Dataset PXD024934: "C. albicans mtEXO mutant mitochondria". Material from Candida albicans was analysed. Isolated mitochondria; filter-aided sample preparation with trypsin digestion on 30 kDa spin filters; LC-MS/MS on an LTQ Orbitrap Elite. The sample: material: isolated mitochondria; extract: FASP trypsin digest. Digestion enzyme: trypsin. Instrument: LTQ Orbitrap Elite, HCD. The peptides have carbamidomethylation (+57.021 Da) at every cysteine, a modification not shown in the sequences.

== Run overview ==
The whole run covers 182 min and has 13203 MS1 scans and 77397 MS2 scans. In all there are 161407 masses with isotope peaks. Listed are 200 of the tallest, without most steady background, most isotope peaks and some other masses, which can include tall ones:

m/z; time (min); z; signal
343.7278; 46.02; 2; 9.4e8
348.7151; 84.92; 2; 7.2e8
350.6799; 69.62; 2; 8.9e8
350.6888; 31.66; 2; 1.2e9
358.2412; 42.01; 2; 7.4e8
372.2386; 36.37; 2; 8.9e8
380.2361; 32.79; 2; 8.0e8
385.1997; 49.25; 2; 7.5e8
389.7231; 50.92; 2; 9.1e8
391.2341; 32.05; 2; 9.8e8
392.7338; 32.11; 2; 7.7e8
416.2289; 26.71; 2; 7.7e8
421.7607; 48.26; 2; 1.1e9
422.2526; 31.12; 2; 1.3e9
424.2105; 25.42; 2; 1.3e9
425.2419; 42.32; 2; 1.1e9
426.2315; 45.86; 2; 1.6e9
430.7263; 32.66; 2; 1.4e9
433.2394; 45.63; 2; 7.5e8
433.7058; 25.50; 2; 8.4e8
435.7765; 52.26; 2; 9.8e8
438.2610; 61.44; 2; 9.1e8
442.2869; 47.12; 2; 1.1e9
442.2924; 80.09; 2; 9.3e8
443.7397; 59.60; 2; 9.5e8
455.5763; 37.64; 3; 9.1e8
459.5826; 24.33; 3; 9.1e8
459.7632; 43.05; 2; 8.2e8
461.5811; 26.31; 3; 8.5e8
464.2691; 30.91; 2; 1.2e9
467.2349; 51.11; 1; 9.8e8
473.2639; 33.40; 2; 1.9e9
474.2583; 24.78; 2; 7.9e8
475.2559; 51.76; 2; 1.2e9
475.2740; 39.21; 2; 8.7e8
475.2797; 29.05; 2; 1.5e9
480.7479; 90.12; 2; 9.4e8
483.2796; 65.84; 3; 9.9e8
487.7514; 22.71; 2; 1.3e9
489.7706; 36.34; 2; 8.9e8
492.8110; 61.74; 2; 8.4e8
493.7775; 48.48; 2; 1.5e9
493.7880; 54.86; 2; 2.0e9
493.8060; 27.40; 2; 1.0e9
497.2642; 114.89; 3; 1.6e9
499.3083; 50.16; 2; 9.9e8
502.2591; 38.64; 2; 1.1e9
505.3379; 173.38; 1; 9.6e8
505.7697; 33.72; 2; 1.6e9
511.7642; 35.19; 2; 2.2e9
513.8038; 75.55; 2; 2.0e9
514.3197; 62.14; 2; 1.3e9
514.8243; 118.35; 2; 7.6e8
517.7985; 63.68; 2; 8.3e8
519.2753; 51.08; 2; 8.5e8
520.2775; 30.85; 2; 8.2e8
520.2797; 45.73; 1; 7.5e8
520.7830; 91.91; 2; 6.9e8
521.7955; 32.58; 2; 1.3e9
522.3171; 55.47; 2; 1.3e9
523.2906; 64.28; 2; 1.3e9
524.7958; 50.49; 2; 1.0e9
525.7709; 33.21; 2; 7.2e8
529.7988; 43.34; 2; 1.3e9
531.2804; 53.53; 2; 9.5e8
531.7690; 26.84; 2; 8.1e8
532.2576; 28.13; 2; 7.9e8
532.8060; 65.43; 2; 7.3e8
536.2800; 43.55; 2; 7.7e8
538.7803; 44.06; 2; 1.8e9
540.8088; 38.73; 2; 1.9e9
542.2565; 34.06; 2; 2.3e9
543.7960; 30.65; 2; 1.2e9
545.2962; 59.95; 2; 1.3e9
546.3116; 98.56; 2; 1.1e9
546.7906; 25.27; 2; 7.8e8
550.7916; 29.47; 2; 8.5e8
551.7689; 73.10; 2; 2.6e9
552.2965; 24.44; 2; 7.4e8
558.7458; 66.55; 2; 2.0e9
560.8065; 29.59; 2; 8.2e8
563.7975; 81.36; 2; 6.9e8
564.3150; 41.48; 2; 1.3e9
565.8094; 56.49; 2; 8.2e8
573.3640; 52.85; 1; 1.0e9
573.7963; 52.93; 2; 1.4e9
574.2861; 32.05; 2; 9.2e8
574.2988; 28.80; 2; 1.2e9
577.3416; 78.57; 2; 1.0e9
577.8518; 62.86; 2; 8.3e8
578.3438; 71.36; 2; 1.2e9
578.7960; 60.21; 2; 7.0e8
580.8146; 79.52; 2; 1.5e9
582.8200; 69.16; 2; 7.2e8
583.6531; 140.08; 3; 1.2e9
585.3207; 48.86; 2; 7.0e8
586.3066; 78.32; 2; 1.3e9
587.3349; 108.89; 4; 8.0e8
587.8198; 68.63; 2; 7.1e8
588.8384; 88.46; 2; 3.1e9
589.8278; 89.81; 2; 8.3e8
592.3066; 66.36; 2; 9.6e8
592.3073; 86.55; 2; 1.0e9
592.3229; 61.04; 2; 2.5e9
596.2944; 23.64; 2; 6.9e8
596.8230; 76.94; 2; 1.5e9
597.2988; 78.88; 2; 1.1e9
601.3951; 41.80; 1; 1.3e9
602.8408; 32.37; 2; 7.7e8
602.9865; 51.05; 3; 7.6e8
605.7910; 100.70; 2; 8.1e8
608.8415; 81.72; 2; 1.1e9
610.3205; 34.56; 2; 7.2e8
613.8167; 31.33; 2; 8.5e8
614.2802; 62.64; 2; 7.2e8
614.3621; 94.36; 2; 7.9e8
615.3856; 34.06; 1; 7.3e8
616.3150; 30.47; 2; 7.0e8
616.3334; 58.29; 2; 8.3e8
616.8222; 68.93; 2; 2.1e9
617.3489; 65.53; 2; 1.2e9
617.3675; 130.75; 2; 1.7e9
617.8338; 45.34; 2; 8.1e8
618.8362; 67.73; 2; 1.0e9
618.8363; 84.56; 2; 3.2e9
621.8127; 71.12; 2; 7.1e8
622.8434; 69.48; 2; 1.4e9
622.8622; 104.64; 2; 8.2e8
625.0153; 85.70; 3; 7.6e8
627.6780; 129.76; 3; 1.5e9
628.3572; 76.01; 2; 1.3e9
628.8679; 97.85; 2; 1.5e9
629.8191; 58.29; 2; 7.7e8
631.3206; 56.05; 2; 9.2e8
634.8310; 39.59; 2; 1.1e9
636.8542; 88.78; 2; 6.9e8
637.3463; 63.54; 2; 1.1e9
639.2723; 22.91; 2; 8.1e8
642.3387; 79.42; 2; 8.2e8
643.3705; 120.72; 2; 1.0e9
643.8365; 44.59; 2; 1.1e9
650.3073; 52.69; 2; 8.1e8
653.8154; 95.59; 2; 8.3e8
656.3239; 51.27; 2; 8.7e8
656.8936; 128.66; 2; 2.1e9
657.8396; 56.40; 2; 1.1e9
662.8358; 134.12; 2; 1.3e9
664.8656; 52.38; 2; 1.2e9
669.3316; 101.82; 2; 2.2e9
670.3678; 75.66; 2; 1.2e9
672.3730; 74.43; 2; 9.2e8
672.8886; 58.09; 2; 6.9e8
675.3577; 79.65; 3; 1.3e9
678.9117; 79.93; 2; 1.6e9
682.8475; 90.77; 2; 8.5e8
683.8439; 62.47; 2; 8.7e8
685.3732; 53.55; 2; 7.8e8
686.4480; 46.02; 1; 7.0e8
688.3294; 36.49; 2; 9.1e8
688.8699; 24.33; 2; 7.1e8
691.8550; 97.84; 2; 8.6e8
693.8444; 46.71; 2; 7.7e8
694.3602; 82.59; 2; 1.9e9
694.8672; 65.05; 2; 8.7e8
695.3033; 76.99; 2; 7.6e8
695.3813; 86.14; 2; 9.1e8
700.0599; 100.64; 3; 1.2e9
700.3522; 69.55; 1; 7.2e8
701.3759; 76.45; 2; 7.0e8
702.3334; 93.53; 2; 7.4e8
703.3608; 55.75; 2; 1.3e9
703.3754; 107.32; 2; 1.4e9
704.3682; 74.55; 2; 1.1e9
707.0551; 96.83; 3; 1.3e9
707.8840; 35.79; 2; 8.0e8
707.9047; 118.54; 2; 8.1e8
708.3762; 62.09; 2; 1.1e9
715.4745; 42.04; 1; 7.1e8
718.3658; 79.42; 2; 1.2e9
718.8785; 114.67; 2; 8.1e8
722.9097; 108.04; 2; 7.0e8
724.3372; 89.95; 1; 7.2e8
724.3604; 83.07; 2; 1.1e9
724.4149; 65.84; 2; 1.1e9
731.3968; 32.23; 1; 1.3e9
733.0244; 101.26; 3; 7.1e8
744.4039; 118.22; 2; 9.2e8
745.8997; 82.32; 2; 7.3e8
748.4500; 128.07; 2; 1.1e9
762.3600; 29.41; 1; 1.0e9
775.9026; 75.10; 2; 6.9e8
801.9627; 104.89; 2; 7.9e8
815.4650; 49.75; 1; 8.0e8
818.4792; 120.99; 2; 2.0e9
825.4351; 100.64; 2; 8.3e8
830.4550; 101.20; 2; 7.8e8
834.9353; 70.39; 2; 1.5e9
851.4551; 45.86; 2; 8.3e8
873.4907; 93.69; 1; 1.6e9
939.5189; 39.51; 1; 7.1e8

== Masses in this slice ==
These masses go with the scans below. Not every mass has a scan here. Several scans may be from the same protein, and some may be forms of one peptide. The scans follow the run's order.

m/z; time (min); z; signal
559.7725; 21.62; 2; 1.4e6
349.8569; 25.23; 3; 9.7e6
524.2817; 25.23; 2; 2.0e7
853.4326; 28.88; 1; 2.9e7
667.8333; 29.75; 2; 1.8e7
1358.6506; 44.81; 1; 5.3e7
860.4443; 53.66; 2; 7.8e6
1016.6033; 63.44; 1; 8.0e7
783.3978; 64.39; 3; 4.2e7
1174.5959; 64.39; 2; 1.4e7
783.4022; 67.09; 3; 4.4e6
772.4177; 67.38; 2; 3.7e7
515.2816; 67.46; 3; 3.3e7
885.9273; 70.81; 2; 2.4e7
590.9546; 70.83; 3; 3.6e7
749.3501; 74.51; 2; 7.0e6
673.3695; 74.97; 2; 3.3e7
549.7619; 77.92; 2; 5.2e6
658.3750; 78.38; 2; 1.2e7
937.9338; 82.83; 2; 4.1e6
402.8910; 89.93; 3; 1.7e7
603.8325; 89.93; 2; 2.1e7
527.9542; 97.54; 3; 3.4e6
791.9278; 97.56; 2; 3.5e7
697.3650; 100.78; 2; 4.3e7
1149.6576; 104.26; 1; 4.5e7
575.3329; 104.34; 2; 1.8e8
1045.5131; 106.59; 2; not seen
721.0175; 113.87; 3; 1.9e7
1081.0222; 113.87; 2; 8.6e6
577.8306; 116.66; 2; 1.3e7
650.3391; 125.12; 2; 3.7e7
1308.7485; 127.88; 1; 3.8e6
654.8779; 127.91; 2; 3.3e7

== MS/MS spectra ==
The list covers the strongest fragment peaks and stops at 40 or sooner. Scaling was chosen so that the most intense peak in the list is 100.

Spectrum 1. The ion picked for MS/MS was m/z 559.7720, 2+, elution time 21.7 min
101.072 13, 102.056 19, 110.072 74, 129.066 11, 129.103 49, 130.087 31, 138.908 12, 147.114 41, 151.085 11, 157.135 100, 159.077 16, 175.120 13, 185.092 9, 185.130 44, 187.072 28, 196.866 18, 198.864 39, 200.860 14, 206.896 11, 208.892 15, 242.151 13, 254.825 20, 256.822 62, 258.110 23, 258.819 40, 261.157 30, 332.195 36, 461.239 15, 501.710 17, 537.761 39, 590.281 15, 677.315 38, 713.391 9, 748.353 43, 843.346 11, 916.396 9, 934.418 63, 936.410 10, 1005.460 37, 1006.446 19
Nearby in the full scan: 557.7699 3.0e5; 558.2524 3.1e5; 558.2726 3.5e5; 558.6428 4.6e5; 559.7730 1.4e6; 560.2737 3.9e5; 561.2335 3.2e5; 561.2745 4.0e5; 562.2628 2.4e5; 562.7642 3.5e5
Matched peaks: 147.114 is y1 +K, 261.157 is y3 +GG, 332.195 is y4 +A, 461.239 is y5 +E, 590.281 is y6 +E, 677.315 is y7 +S, 748.353 is y8 +A, 934.418 is y10 +GE, 1005.460 is y11 +A, 185.130 is b2 +LA, 242.151 is b3 +G, 129.103 is y1-H2O, 130.087 is y1-NH3, 157.135 is a2, 101.072 is internal AG-CO, 129.066 is internal AG, 159.077 is internal AS, 187.072 is internal GE, 258.110 is internal AGE, 102.056 is imm E
Sequence: LAGEASEEAGGK
Posterior probability: 0.99
From: Uncharacterized protein (CAALFM_C108900WA, A0A1D8PEG9)

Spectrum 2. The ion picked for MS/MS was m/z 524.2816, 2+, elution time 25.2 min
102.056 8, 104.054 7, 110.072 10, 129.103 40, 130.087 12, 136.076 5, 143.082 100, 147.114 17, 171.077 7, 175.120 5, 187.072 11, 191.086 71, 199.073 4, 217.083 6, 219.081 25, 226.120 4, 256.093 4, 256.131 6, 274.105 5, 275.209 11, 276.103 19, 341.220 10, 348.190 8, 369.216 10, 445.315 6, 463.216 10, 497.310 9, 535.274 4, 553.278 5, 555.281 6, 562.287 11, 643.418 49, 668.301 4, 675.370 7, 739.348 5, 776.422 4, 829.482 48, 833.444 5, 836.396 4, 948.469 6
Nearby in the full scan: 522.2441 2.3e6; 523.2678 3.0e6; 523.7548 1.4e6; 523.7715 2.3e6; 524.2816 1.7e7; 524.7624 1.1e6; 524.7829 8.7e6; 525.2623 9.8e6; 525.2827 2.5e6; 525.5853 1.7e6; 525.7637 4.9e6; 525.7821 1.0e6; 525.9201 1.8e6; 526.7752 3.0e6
Matched peaks: 147.114 is y1 +K, 275.209 is y2 +K, 445.315 is y4 +GL, 643.418 is y6 +PT, 829.482 is y8 +GE, 219.081 is b2 +SM, 276.103 is b3 +G, 129.103 is y1-H2O, 130.087 is y1-NH3, 191.086 is a2, 187.072 is internal GE, 256.131 is internal PTG, 369.216 is internal PTGL, 497.310 is internal PTGLK, 102.056 is imm E, 104.054 is imm M
Sequence: SMGEPTGLKK
Posterior probability: 0.99
From: Large ribosomal subunit protein mL60 (CAALFM_C201740CA, Q5ALU1)

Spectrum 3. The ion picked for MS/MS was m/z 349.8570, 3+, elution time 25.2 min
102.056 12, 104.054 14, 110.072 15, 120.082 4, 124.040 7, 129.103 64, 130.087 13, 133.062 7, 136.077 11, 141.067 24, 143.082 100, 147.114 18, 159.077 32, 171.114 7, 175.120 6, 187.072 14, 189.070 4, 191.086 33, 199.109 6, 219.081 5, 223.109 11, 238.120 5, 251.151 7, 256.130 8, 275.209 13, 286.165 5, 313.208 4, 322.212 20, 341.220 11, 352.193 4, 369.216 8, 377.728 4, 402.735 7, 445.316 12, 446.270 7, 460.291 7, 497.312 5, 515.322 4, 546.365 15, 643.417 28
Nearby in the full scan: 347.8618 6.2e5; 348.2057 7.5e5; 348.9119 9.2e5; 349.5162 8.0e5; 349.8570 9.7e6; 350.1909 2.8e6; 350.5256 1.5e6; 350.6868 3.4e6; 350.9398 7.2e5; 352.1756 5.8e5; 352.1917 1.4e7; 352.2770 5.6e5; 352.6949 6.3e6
Same neutral mass as scan 2, at another charge and at about the same time. Shared peaks include that scan's b2, y1, y2, y4 and y6.
Matched peaks: 147.114 is y1 +K, 275.209 is y2 +K, 445.316 is y4 +GL, 546.365 is y5 +T, 643.417 is y6 +P, 322.212 is y6²⁺, 219.081 is b2 +SM, 129.103 is y1-H2O, 130.087 is y1-NH3, 313.208 is y6-H2O²⁺, 377.728 is y7-H2O²⁺, 191.086 is a2, 238.120 is internal PTG-H2O, 256.130 is internal PTG, 369.216 is internal PTGL, 497.312 is internal PTGLK, 102.056 is imm E, 104.054 is imm M
Sequence: SMGEPTGLKK
Posterior probability: 0.99
From: Large ribosomal subunit protein mL60 (CAALFM_C201740CA, Q5ALU1)

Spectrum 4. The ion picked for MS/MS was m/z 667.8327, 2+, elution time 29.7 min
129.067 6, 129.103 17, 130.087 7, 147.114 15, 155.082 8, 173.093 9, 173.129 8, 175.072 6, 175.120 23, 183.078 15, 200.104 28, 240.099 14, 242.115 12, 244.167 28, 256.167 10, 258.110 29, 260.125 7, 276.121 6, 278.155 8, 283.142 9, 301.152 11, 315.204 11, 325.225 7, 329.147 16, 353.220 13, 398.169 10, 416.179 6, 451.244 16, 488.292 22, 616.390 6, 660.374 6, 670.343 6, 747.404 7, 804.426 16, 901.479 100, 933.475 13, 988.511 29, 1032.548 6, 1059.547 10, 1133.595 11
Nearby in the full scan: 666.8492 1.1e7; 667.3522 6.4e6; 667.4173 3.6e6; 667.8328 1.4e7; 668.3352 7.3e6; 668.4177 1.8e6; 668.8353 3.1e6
Matched peaks: 175.120 is y1 +R, 660.374 is y6, 747.404 is y7 +S, 804.426 is y8 +G, 901.479 is y9 +P, 451.244 is y9²⁺, 988.511 is y10 +S, 1059.547 is y11 +A, 175.072 is b2 +SS, 276.121 is b3 +T, 258.110 is b3-H2O, 329.147 is b4-H2O, 416.179 is b5-H2O, 155.082 is internal PG, 173.093 is internal TA, 242.115 is internal SPG, 260.125 is internal STA
Sequence: SSTASPGSTAVVDR
Posterior probability: 0.99
From: Endoplasmic reticulum transmembrane protein (CAALFM_C202410WA, A0A1D8PGL1)

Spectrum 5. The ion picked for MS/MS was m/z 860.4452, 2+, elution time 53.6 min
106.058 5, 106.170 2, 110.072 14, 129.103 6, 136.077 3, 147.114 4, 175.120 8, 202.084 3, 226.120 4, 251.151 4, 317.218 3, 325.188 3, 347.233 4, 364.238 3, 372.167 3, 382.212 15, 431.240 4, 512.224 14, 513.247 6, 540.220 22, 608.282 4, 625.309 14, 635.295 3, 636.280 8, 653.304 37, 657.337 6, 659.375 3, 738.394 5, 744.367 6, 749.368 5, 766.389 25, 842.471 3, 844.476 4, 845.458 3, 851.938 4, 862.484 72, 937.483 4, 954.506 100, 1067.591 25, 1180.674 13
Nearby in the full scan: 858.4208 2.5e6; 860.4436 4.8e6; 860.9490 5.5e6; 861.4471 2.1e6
Matched peaks: 175.120 is y1 +R, 431.240 is y3 +QQ, 657.337 is y5 +PE, 744.367 is y6 +S, 954.506 is y8 +PL, 1067.591 is y9 +I, 1180.674 is y10 +L, 659.375 is y11²⁺ +H, 202.084 is b2 +SN, 540.220 is b5 +SNH, 653.304 is b6 +L, 766.389 is b7 +I, 937.483 is y8-NH3, 635.295 is b6-H2O, 636.280 is b6-NH3, 749.368 is b7-NH3, 512.224 is a5, 625.309 is a6, 738.394 is a7, 851.938 is parent-NH3²⁺, 251.151 is internal HL, 364.238 is internal HLI, 110.072 is imm H
Sequence: SNSNHLIPLSPEQQR
Posterior probability: 0.99
From: Uncharacterized protein (CAALFM_C108900WA, A0A1D8PEG9)

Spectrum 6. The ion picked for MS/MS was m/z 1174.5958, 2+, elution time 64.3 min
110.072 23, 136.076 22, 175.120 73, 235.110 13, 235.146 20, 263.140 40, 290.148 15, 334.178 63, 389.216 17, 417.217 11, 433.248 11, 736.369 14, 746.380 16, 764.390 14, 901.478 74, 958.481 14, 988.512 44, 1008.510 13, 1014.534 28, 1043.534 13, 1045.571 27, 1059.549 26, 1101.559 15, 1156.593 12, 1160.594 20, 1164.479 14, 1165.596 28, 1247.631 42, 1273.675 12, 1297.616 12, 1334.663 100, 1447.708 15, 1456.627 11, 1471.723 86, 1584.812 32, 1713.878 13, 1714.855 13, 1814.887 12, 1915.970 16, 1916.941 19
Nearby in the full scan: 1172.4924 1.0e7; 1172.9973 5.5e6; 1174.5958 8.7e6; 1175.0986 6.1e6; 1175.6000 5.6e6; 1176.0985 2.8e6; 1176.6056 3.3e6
Compared with scan 4, this peptide measures about 1013.53 Da heavier. Recurring here: scan 4's y1, y9, y10 and y11.
Matched peaks: 175.120 is y1 +R, 290.148 is y2 +D, 389.216 is y3 +V, 901.478 is y9, 988.512 is y10 +S, 1059.549 is y11 +A, 1160.594 is y12 +T, 1247.631 is y13 +S, 1334.663 is y14 +S, 1471.723 is y15 +H, 736.369 is y15²⁺, 1584.812 is y16 +L, 1713.878 is y17 +E, 1814.887 is y18 +T, 1915.970 is y19 +T, 958.481 is y19²⁺, 1043.534 is y21²⁺ +AV, 263.140 is b2 +VY, 334.178 is b3 +A, 433.248 is b4 +V, 764.390 is b7 +TTE, 1014.534 is b9 +LH, 1101.559 is b10 +S, 1447.708 is b14, 746.380 is b7-H2O, 235.146 is a2, 1165.596 is parent-H2O²⁺, 235.110 is internal YA, 110.072 is imm H, 136.076 is imm Y
Sequence: VYAVTTELHSSTASPGSTAVVDR
Posterior probability: 0.99
From: Endoplasmic reticulum transmembrane protein (CAALFM_C202410WA, A0A1D8PGL1)

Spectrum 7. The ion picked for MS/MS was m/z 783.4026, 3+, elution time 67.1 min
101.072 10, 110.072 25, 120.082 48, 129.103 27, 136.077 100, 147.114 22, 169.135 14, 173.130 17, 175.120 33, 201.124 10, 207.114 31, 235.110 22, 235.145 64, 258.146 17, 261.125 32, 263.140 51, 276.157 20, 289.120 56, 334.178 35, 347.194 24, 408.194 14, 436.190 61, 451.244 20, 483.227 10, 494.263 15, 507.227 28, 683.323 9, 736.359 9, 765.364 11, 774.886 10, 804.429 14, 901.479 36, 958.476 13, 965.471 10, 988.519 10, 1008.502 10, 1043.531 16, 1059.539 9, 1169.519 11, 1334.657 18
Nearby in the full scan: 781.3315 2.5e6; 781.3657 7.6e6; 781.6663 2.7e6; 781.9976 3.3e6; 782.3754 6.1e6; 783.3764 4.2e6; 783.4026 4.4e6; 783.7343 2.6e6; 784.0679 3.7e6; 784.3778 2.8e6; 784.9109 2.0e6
The same neutral mass as scan 6, in a different charge state, but 3 min later. The peaks in common include scan 6's b3, y1, y9, y10, y14, y15²⁺, y19²⁺ and y21²⁺.
Matched peaks: 175.120 is y1 +R, 804.429 is y8, 901.479 is y9 +P, 451.244 is y9²⁺, 988.519 is y10 +S, 1334.657 is y14, 736.359 is y15²⁺ +H, 958.476 is y19²⁺, 1043.531 is y21²⁺ +AV, 263.140 is b2 +VY, 334.178 is b3 +A, 235.145 is a2, 173.130 is internal VT-CO, 201.124 is internal VT, 207.114 is internal YA-CO, 235.110 is internal YA, 110.072 is imm H, 136.077 is imm Y
Sequence: VYAVTTELHSSTASPGSTAVVDR
Posterior probability: 0.90
From: Endoplasmic reticulum transmembrane protein (CAALFM_C202410WA, A0A1D8PGL1)

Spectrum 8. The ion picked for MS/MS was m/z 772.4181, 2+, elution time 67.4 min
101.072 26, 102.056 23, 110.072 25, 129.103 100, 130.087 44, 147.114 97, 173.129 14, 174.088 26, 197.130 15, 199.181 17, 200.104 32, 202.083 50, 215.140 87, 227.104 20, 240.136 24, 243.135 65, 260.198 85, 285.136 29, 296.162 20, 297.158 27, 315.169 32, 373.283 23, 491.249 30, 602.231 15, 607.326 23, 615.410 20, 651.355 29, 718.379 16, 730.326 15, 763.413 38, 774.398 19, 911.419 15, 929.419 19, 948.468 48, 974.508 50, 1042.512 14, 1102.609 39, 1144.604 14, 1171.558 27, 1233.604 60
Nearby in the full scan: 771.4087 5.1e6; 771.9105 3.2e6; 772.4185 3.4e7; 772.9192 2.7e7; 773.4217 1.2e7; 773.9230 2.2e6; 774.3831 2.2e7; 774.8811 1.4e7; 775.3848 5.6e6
Matched peaks: 147.114 is y1 +K, 260.198 is y2 +L, 373.283 is y3 +I, 615.410 is y5 +LE, 974.508 is y8 +DED, 1102.609 is y9 +K, 651.355 is y11²⁺ +AQ, 243.135 is b2 +EL, 929.419 is b8, 1042.512 is b9 +L, 1171.558 is b10 +E, 129.103 is y1-H2O, 130.087 is y1-NH3, 607.326 is y10-NH3²⁺, 296.162 is b3-H2O, 911.419 is b8-H2O, 102.056 is a1, 215.140 is a2, 763.413 is parent-H2O²⁺, 200.104 is internal AQ, 101.072 is imm Q
Sequence: ELAQKDEDLEILK
Posterior probability: 0.99
From: Endoplasmic reticulum transmembrane protein (CAALFM_C202410WA, A0A1D8PGL1)

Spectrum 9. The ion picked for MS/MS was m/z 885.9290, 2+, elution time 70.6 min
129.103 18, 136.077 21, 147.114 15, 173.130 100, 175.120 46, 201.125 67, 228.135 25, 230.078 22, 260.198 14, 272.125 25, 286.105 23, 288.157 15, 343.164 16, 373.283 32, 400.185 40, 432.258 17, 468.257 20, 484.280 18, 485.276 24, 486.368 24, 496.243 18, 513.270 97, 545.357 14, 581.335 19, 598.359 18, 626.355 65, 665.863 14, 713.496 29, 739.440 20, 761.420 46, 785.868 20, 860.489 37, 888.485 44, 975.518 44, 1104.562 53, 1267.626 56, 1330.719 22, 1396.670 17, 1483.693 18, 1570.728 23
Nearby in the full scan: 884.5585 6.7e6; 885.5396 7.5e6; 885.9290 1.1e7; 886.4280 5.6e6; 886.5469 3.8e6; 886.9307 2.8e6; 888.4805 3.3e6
Matched peaks: 175.120 is y1 +R, 432.258 is y3 +KE, 761.420 is y6 +SEL, 860.489 is y7 +V, 975.518 is y8 +D, 1104.562 is y9 +E, 1267.626 is y10 +Y, 1396.670 is y11 +E, 1483.693 is y12 +S, 1570.728 is y13 +S, 785.868 is y13²⁺, 201.125 is b2 +SL, 288.157 is b3 +S, 173.130 is a2, 136.077 is imm Y
Sequence: SLSSEYEDVSELKER
Posterior probability: 0.99
From: Endoplasmic reticulum transmembrane protein (CAALFM_C202410WA, A0A1D8PGL1)

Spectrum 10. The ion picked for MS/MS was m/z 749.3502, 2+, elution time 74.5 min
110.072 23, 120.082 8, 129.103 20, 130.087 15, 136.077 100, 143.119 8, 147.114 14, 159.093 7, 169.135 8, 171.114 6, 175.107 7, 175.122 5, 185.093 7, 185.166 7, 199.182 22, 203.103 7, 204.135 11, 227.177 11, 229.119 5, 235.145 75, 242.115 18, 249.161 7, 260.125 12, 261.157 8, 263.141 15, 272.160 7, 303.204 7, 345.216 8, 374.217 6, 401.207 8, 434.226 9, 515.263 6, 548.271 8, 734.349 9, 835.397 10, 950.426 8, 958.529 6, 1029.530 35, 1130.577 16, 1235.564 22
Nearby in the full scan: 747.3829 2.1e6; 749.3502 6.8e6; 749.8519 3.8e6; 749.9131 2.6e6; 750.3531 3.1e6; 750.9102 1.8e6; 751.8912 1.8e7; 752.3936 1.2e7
Matched peaks: 147.114 is y1 +K, 434.226 is y4 +SAE, 734.349 is y6 +WN, 835.397 is y7 +T, 1235.564 is y11, 263.141 is b2 +YV, 548.271 is b5 +GDL, 950.426 is b8 +DTW, 129.103 is y1-H2O, 130.087 is y1-NH3, 235.145 is a2, 229.119 is internal DL, 136.077 is imm Y, 159.093 is imm W
Sequence: YVGDLDTWNSAEK
Posterior probability: 0.99
From: Threonine--tRNA ligase, cytoplasmic (THS1, A0A1D8PMV9)

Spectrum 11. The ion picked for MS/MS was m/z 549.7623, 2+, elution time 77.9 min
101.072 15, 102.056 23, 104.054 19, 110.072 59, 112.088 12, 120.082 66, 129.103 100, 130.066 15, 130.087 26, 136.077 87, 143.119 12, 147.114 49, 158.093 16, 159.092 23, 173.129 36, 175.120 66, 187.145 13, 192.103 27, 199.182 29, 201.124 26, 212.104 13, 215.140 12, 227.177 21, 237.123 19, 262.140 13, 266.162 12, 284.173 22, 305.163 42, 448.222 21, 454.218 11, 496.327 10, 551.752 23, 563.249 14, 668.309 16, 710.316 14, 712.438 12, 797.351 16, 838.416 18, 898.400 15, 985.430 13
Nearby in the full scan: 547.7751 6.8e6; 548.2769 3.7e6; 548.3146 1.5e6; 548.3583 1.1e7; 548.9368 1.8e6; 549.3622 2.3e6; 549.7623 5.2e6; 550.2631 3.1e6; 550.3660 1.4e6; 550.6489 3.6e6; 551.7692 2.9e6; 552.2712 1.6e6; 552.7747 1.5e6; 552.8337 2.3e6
Matched peaks: 147.114 is y1 +K, 262.140 is y2 +D, 448.222 is y3 +W, 563.249 is y4 +D, 710.316 is y5 +F, 797.351 is y6 +S, 898.400 is y7 +T, 985.430 is y8 +S, 201.124 is b2 +LS, 129.103 is y1-H2O, 130.087 is y1-NH3, 173.129 is a2, 120.082 is imm F, 159.092 is imm W
Sequence: LSTSFDWDK
Posterior probability: 0.99
From: Wings apart-like protein C-terminal domain-containing protein (CAALFM_CR08500WA, Q5A345)

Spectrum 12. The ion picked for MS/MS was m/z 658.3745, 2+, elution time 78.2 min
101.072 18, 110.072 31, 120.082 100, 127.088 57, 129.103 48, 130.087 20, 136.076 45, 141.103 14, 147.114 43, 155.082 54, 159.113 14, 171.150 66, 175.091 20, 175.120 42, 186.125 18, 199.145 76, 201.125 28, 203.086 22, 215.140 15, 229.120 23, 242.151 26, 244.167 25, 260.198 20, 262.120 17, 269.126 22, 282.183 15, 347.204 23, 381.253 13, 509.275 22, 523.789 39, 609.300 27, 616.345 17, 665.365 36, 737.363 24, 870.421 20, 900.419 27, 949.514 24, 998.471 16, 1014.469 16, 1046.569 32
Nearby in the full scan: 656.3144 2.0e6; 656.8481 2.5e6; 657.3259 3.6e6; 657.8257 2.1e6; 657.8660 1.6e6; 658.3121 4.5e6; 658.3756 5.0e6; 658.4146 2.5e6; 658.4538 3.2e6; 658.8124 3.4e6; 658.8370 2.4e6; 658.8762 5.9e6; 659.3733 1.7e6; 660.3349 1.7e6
Matched peaks: 147.114 is y1 +K, 509.275 is y5, 665.365 is y7 +GV, 949.514 is y10 +GNL, 1046.569 is y11 +P, 523.789 is y11²⁺, 199.145 is b2 +VV, 129.103 is y1-H2O, 130.087 is y1-NH3, 201.125 is y2-NH3, 171.150 is a2, 127.088 is internal PG-CO, 155.082 is internal PG, 269.126 is internal PGN, 120.082 is imm F
Sequence: VVAPGNLGVGFSAK
Posterior probability: 0.90
From: Uncharacterized protein (CAALFM_C108900WA, A0A1D8PEG9)

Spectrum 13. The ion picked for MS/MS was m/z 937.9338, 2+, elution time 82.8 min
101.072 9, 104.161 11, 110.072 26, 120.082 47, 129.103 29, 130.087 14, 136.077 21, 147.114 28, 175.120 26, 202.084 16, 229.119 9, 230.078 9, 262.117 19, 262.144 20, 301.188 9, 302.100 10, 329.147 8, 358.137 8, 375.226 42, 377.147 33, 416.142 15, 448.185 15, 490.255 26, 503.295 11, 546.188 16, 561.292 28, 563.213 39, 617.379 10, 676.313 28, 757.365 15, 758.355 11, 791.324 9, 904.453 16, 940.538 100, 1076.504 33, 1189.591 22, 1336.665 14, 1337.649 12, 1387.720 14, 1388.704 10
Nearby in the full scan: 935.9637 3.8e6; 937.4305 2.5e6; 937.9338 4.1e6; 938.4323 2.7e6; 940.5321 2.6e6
Matched peaks: 175.120 is y1 +R, 503.295 is y4 +SLQ, 904.453 is y8, 1076.504 is y10 +GD, 1189.591 is y11 +L, 1336.665 is y12 +F, 202.084 is b2 +NS, 358.137 is b4-H2O, 101.072 is imm Q, 120.082 is imm F, 136.077 is imm Y
Sequence: NSSSYFLGDATNDSLQR
Posterior probability: 0.90
From: Threonine--tRNA ligase, cytoplasmic (THS1, A0A1D8PMV9)

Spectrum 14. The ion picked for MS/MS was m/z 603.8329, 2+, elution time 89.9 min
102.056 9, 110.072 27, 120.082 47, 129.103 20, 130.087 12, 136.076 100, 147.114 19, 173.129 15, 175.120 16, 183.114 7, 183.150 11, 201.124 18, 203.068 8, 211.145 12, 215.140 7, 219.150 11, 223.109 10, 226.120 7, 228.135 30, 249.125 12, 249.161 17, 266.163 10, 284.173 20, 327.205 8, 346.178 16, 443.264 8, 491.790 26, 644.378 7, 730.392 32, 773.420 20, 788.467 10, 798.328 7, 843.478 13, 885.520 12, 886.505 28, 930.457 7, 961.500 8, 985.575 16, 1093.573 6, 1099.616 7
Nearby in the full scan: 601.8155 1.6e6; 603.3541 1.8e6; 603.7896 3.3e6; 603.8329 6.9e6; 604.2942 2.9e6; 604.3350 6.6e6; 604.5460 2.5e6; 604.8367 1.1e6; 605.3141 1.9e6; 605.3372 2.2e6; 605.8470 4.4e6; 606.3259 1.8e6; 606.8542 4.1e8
Matched peaks: 147.114 is y1 +K, 284.173 is y2 +H, 730.392 is y6, 843.478 is y7 +I, 1093.573 is y9 +SY, 201.124 is b2 +LS, 129.103 is y1-H2O, 130.087 is y1-NH3, 266.163 is y2-H2O, 183.114 is b2-H2O, 346.178 is b3-H2O, 173.129 is a2, 102.056 is imm E, 110.072 is imm H, 120.082 is imm F, 136.076 is imm Y
Sequence: LSYIGEFLHK
Posterior probability: 0.99
From: dolichol kinase (CAALFM_C302690CA, A0A1D8PJH3)

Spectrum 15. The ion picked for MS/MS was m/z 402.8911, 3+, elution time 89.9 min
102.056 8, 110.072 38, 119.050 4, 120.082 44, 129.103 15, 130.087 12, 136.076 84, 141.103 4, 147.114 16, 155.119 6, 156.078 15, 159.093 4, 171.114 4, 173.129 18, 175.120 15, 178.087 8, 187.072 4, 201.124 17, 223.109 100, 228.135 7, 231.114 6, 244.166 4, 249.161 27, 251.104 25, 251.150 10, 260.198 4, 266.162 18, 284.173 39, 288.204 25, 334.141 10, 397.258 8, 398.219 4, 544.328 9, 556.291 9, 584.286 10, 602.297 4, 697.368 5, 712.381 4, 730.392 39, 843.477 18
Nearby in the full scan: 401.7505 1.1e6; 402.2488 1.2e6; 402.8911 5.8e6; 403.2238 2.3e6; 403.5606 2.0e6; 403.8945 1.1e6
The same neutral mass as scan 14, in a different charge state and at about the same time. Shared peaks include scan 14's b2, y1, y2, y6 and y7.
Matched peaks: 147.114 is y1 +K, 284.173 is y2 +H, 397.258 is y3 +L, 544.328 is y4 +F, 730.392 is y6 +GE, 843.477 is y7 +I, 201.124 is b2 +LS, 129.103 is y1-H2O, 130.087 is y1-NH3, 266.162 is y2-H2O, 712.381 is y6-H2O, 173.129 is a2, 171.114 is internal IG, 187.072 is internal GE, 223.109 is internal SY-CO, 251.104 is internal SY, 251.150 is internal LH, 334.141 is internal GEF, 398.219 is internal FLH, 102.056 is imm E, 110.072 is imm H, 120.082 is imm F, 136.076 is imm Y
Sequence: LSYIGEFLHK
Posterior probability: 0.99
From: dolichol kinase (CAALFM_C302690CA, A0A1D8PJH3)

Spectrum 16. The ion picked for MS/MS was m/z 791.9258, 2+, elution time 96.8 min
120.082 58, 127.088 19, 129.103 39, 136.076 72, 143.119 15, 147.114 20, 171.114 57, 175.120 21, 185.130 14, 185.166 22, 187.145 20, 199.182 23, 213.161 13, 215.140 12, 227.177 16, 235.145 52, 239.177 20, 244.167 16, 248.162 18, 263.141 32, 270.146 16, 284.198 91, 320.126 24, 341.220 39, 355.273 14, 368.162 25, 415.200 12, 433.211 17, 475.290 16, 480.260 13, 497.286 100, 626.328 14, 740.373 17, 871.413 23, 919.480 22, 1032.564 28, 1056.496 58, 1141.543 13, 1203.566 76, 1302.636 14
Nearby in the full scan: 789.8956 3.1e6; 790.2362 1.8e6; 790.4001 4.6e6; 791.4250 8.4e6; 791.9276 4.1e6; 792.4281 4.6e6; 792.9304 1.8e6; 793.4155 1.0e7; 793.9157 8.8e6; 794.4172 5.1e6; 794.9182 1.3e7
Matched peaks: 147.114 is y1 +K, 244.167 is y2 +P, 341.220 is y3 +P, 320.126 is b3 +FGD, 433.211 is b4 +I, 129.103 is y1-H2O, 415.200 is b4-H2O, 120.082 is imm F, 136.076 is imm Y
Sequence: FGDIEFQYIKPPK picked at isotope +1
Posterior probability: 0.75
Lower-ranked matches: something unlisted, probability 0.25
From: Uncharacterized protein (CAALFM_C108900WA, A0A1D8PEG9), if the peptide is right

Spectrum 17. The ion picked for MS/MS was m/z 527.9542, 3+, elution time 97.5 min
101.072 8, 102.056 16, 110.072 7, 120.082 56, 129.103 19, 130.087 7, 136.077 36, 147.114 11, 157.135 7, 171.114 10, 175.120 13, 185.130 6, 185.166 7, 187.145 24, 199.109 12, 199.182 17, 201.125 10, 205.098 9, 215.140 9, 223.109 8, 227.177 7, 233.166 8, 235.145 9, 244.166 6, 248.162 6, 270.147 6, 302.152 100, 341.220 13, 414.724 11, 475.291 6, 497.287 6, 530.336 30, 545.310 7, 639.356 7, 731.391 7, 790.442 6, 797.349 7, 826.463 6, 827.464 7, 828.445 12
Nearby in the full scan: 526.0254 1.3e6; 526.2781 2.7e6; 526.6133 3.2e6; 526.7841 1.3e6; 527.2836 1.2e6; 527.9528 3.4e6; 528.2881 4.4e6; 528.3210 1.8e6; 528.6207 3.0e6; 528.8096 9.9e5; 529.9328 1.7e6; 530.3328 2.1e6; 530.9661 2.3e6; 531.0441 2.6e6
Matched peaks: 147.114 is y1 +K, 244.166 is y2 +P, 341.220 is y3 +P, 171.114 is y3²⁺, 205.098 is b2 +FG, 129.103 is y1-H2O, 130.087 is y1-NH3, 101.072 is imm Q, 102.056 is imm E, 120.082 is imm F, 136.077 is imm Y
Sequence: FGDIEFQYIKPPK
Posterior probability: 0.90
From: Uncharacterized protein (CAALFM_C108900WA, A0A1D8PEG9)
Likely interfering peptide: IIPWEGLAR/2 at m/z 527.81, with 175.120 is y1, 227.177 is b2, 545.310 is y5, 639.356 is b5, 731.391 is y6, 828.445 is y7

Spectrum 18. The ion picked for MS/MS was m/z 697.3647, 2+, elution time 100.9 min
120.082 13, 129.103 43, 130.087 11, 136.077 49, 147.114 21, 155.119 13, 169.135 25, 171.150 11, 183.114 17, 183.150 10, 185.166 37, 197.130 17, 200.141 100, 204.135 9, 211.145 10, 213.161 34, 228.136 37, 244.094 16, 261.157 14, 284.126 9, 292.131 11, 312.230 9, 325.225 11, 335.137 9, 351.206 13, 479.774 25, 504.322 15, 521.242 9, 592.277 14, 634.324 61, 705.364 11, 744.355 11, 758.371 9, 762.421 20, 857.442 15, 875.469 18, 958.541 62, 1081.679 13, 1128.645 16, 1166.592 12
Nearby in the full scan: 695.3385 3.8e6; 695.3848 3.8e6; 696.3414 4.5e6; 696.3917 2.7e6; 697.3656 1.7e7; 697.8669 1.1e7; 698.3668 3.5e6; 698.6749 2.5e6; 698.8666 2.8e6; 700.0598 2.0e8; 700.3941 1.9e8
Matched peaks: 147.114 is y1 +K, 261.157 is y2 +N, 521.242 is y4 +ME, 592.277 is y5 +A, 705.364 is y6 +I, 875.469 is y8 +GL, 1166.592 is y10 +YQ, 228.136 is b2 +NI, 129.103 is y1-H2O, 130.087 is y1-NH3, 200.141 is a2, 136.077 is imm Y
Sequence: NIYQGLIAMENK
Posterior probability: 0.99
From: Large ribosomal subunit protein mL60 (CAALFM_C201740CA, Q5ALU1)

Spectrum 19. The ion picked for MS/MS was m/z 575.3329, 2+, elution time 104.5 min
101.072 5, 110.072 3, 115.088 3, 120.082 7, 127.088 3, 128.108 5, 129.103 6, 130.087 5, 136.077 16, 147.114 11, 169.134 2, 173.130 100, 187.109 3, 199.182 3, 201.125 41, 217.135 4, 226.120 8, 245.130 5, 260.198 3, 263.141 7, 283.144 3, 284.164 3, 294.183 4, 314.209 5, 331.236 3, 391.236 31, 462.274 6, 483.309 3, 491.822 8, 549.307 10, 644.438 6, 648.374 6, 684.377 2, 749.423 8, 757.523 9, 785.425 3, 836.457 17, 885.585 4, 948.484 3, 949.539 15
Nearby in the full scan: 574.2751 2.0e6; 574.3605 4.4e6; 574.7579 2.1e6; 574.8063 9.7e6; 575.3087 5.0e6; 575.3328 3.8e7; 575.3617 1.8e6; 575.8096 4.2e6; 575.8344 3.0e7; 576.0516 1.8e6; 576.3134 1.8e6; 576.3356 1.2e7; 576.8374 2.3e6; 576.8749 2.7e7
Matched peaks: 147.114 is y1 +K, 294.183 is y2 +F, 391.236 is y3 +P, 462.274 is y4 +A, 549.307 is y5 +S, 648.374 is y6 +V, 749.423 is y7 +T, 836.457 is y8 +S, 949.539 is y9 +L, 201.125 is b2 +SI, 314.209 is b3 +L, 129.103 is y1-H2O, 130.087 is y1-NH3, 173.130 is a2, 187.109 is internal VS, 217.135 is internal PF-CO, 245.130 is internal PF, 120.082 is imm F
Sequence: SILSTVSAPFK
Posterior probability: 0.99
From: Endoplasmic reticulum transmembrane protein (CAALFM_C202410WA, A0A1D8PGL1)

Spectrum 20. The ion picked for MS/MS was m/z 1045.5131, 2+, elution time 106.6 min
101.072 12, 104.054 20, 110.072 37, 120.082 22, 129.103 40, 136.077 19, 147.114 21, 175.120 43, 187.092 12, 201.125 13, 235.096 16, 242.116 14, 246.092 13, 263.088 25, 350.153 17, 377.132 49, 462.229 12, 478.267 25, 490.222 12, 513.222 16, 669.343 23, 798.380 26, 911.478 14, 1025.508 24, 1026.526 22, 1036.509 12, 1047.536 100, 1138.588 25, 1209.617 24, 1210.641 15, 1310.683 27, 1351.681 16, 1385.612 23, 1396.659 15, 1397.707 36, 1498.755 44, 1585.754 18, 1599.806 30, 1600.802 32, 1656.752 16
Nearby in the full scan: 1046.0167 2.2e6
Matched peaks: 175.120 is y1 +R, 669.343 is y5, 798.380 is y6 +E, 911.478 is y7 +I, 1025.508 is y8 +N, 1138.588 is y9 +L, 1209.617 is y10 +A, 1310.683 is y11 +T, 1397.707 is y12 +S, 1498.755 is y13 +T, 1599.806 is y14 +T, 263.088 is b2 +MM, 377.132 is b3 +N, 490.222 is b4 +L, 235.096 is a2, 1036.509 is parent-NH3²⁺, 246.092 is internal MN, 104.054 is imm M, 110.072 is imm H, 1600.802 is y14 M+1
Sequence: MMNLTTSTALNIEHEVER picked at isotope +1
Posterior probability: 0.99
From: Uncharacterized protein (CAALFM_C108900WA, A0A1D8PEG9)

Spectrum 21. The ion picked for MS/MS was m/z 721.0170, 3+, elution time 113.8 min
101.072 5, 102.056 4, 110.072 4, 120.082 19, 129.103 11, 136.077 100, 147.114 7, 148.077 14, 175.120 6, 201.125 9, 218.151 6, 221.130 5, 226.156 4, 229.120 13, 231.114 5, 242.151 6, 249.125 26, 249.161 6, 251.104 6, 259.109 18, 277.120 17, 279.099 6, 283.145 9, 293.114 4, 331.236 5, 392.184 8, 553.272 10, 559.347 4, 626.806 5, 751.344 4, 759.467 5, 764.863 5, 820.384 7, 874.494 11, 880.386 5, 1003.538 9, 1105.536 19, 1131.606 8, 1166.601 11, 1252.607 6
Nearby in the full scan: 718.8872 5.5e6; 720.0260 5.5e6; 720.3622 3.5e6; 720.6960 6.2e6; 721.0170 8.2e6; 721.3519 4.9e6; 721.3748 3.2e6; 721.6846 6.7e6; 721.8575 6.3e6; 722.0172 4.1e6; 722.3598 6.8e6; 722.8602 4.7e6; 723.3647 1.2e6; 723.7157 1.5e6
Matched peaks: 175.120 is y1 +R, 751.344 is y6, 880.386 is y7 +E, 1105.536 is y9 +PK, 553.272 is y9²⁺, 1252.607 is y10 +F, 626.806 is y10²⁺, 764.863 is y12²⁺ +FE, 229.120 is b2 +ID, 392.184 is b3 +Y, 820.384 is y13-NH3²⁺, 201.125 is a2, 226.156 is internal PK, 242.151 is internal LQ, 249.125 is internal FE-CO, 251.104 is internal DY-CO, 259.109 is internal FE-H2O, 277.120 is internal FE, 279.099 is internal DY, 101.072 is imm Q, 102.056 is imm E, 120.082 is imm F, 136.077 is imm Y
Sequence: IDYLQFEFPKENEMTTR
Posterior probability: 0.99
From: Large ribosomal subunit protein mL60 (CAALFM_C201740CA, Q5ALU1)

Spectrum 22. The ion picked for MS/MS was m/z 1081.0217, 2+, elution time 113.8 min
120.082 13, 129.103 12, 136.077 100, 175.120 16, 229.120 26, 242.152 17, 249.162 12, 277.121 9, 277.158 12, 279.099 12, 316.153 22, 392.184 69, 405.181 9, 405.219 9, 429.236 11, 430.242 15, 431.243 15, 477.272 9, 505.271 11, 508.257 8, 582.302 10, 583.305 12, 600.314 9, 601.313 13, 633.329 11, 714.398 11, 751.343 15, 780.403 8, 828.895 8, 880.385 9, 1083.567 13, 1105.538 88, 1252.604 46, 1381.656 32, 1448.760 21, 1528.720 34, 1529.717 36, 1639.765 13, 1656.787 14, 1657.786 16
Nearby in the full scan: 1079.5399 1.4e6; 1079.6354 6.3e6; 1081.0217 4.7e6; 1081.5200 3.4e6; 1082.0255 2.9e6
Same neutral mass as scan 21, at another charge and at about the same time. The peaks in common include scan 21's b2, b3, y1, y6, y7, y9 and y10.
Matched peaks: 175.120 is y1 +R, 508.257 is y4 +MTT, 751.343 is y6 +NE, 880.385 is y7 +E, 1105.538 is y9 +PK, 1252.604 is y10 +F, 1381.656 is y11 +E, 1528.720 is y12 +F, 1656.787 is y13 +Q, 828.895 is y13²⁺, 229.120 is b2 +ID, 392.184 is b3 +Y, 505.271 is b4 +L, 633.329 is b5 +Q, 780.403 is b6 +F, 1639.765 is y13-NH3, 477.272 is a4, 242.152 is internal LQ, 249.162 is internal YL-CO, 277.121 is internal FE, 277.158 is internal YL, 279.099 is internal DY, 405.181 is internal QFE, 405.219 is internal YLQ, 120.082 is imm F, 136.077 is imm Y, 1529.717 is y12 M+1, 1657.786 is y13 M+1
Sequence: IDYLQFEFPKENEMTTR
Posterior probability: 0.99
From: Large ribosomal subunit protein mL60 (CAALFM_C201740CA, Q5ALU1)

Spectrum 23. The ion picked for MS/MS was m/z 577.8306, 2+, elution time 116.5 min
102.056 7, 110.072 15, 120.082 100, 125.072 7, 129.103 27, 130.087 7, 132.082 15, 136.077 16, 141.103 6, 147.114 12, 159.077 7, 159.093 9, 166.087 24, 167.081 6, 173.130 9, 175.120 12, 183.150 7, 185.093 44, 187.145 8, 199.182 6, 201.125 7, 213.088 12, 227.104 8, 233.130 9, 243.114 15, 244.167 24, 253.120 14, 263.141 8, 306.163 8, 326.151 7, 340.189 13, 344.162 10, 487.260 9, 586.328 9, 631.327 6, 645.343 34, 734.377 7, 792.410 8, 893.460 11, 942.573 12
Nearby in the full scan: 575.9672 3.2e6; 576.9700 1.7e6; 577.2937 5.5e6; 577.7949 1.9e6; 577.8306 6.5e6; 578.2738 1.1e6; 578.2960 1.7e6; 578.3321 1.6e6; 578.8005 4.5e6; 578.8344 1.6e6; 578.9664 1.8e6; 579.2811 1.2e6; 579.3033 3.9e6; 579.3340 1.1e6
Matched peaks: 147.114 is y1 +K, 244.167 is y2 +P, 942.573 is y8, 213.088 is b2 +DP, 129.103 is y1-H2O, 130.087 is y1-NH3, 893.460 is b8-H2O, 185.093 is a2, 340.189 is internal PEL, 586.328 is internal PELFV, 102.056 is imm E, 120.082 is imm F
Sequence: DPPELFVLPK
Posterior probability: 0.90
From: Uncharacterized protein (CAALFM_C108900WA, A0A1D8PEG9)

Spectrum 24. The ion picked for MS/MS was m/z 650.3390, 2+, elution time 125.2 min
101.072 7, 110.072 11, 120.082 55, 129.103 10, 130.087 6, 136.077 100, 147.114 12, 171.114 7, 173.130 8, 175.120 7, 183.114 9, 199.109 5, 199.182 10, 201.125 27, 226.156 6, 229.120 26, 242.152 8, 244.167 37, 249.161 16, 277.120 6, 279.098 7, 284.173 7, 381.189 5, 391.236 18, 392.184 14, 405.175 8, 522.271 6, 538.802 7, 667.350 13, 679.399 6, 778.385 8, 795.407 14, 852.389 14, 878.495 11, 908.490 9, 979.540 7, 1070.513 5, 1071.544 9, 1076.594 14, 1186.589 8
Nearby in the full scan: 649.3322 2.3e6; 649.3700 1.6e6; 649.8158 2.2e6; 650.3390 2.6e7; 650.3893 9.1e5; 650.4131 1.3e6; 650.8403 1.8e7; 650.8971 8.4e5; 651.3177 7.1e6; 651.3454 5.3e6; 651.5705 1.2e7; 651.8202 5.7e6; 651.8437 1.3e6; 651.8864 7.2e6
Against scan 22, the neutral mass is about 861.37 Da lighter. Recurring here: that scan's b2 and b3. Moved by the same mass: that scan's y9 to 244.167 (y2 here), y10 to 391.236 (y3 here), y12 to 667.350 (y5 here), y13 to 795.407 (y6 here).
Matched peaks: 147.114 is y1 +K, 244.167 is y2 +P, 391.236 is y3 +F, 667.350 is y5 +FE, 795.407 is y6 +Q, 908.490 is y7 +L, 1186.589 is y9 +DY, 229.120 is b2 +ID, 392.184 is b3 +Y, 129.103 is y1-H2O, 130.087 is y1-NH3, 226.156 is y2-H2O, 778.385 is y6-NH3, 201.125 is a2, 242.152 is internal LQ, 277.120 is internal FE, 279.098 is internal DY, 101.072 is imm Q, 120.082 is imm F, 136.077 is imm Y
Sequence: IDYLQFEFPK
Posterior probability: 0.99
From: Large ribosomal subunit protein mL60 (CAALFM_C201740CA, Q5ALU1)

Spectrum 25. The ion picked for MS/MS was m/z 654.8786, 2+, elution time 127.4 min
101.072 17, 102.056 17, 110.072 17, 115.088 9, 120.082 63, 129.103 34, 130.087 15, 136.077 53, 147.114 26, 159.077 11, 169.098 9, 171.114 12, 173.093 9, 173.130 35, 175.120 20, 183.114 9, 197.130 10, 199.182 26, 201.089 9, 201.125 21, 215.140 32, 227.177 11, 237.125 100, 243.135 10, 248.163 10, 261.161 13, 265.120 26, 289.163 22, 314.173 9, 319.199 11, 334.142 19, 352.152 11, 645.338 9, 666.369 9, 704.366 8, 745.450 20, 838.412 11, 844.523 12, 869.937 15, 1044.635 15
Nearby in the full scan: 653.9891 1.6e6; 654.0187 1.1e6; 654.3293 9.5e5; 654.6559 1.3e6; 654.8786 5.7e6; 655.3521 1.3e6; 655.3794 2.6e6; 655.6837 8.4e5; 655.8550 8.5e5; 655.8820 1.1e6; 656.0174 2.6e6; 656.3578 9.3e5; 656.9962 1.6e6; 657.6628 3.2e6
Matched peaks: 147.114 is y1 +K, 248.163 is y2 +T, 319.199 is y3 +A, 745.450 is y7, 844.523 is y8 +V, 1044.635 is y10 +SL, 265.120 is b2 +TY, 352.152 is b3 +S, 129.103 is y1-H2O, 130.087 is y1-NH3, 334.142 is b3-H2O, 237.125 is a2, 171.114 is internal VA, 173.093 is internal AT, 173.130 is internal SL-CO, 183.114 is internal SL-H2O, 199.182 is internal LI-CO, 201.089 is internal AE, 201.125 is internal SL, 215.140 is internal EL-CO, 227.177 is internal LI, 243.135 is internal EL, 314.173 is internal AEL, 102.056 is imm E, 136.077 is imm Y
Sequence: TYSLVAELIATK
Posterior probability: 0.99
From: Endoplasmic reticulum transmembrane protein (CAALFM_C202410WA, A0A1D8PGL1)

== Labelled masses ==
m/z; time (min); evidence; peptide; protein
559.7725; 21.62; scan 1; LAGEASEEAGGK; Uncharacterized protein (A0A1D8PEG9)
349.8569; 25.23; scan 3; SMGEPTGLKK; Large ribosomal subunit protein mL60 (Q5ALU1)
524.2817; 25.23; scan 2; SMGEPTGLKK; Large ribosomal subunit protein mL60 (Q5ALU1)
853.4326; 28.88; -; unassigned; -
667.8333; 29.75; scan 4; SSTASPGSTAVVDR; Endoplasmic reticulum transmembrane protein (A0A1D8PGL1)
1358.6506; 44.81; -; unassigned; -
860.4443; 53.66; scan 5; SNSNHLIPLSPEQQR; Uncharacterized protein (A0A1D8PEG9)
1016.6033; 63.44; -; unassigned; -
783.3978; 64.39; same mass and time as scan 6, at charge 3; VYAVTTELHSSTASPGSTAVVDR; Endoplasmic reticulum transmembrane protein (A0A1D8PGL1)
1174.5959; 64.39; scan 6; VYAVTTELHSSTASPGSTAVVDR; Endoplasmic reticulum transmembrane protein (A0A1D8PGL1)
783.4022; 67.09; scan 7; VYAVTTELHSSTASPGSTAVVDR; Endoplasmic reticulum transmembrane protein (A0A1D8PGL1)
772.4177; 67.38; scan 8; ELAQKDEDLEILK; Endoplasmic reticulum transmembrane protein (A0A1D8PGL1)
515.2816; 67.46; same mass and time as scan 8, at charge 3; ELAQKDEDLEILK; Endoplasmic reticulum transmembrane protein (A0A1D8PGL1)
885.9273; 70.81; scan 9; SLSSEYEDVSELKER; Endoplasmic reticulum transmembrane protein (A0A1D8PGL1)
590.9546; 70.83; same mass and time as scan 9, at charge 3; SLSSEYEDVSELKER; Endoplasmic reticulum transmembrane protein (A0A1D8PGL1)
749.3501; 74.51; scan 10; YVGDLDTWNSAEK; THS1
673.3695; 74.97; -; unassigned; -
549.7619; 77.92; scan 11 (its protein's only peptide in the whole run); LSTSFDWDK; Wings apart-like protein C-terminal domain-containing protein (Q5A345) (rests on one peptide)
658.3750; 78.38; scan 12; VVAPGNLGVGFSAK; Uncharacterized protein (A0A1D8PEG9)
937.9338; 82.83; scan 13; NSSSYFLGDATNDSLQR; THS1
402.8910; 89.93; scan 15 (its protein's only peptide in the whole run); LSYIGEFLHK; dolichol kinase (A0A1D8PJH3) (rests on one peptide)
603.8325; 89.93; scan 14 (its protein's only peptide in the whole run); LSYIGEFLHK; dolichol kinase (A0A1D8PJH3) (rests on one peptide)
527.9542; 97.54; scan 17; FGDIEFQYIKPPK; Uncharacterized protein (A0A1D8PEG9)
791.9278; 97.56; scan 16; FGDIEFQYIKPPK picked at isotope +1 (uncertain); Uncharacterized protein (A0A1D8PEG9), if the peptide is right
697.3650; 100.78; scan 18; NIYQGLIAMENK; Large ribosomal subunit protein mL60 (Q5ALU1)
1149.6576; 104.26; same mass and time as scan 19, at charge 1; SILSTVSAPFK; Endoplasmic reticulum transmembrane protein (A0A1D8PGL1)
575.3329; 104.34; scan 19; SILSTVSAPFK; Endoplasmic reticulum transmembrane protein (A0A1D8PGL1)
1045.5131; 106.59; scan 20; MMNLTTSTALNIEHEVER picked at isotope +1; Uncharacterized protein (A0A1D8PEG9)
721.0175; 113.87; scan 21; IDYLQFEFPKENEMTTR; Large ribosomal subunit protein mL60 (Q5ALU1)
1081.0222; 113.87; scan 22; IDYLQFEFPKENEMTTR; Large ribosomal subunit protein mL60 (Q5ALU1)
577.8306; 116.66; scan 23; DPPELFVLPK; Uncharacterized protein (A0A1D8PEG9)
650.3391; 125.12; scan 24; IDYLQFEFPK; Large ribosomal subunit protein mL60 (Q5ALU1)
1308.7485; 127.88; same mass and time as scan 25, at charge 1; TYSLVAELIATK; Endoplasmic reticulum transmembrane protein (A0A1D8PGL1)
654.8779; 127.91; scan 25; TYSLVAELIATK; Endoplasmic reticulum transmembrane protein (A0A1D8PGL1)

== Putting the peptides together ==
- Scans 1, 5, 12, 17, 20 and 23: 6 peptides of Uncharacterized protein (CAALFM_C108900WA, A0A1D8PEG9). These scans cover residues 33-47, 73-85, 131-142, 286-303, 319-332 and 464-473 of its 558 residues. Scan 16 may belong here too.
- Scans 2, 3, 18, 21, 22 and 24: 4 peptides of Large ribosomal subunit protein mL60 (CAALFM_C201740CA, Q5ALU1). These scans cover residues 40-78 of its 113 residues.
- Scans 4, 6, 7, 8, 9, 19 and 25: 6 peptides of Endoplasmic reticulum transmembrane protein (CAALFM_C202410WA, A0A1D8PGL1). These scans cover residues 33-43, 69-91, 121-132, 157-169 and 174-188 of its 189 residues.
- Scans 10 and 13: 2 peptides of Threonine--tRNA ligase, cytoplasmic (THS1, A0A1D8PMV9). These scans cover residues 259-275 and 484-496 of its 706 residues.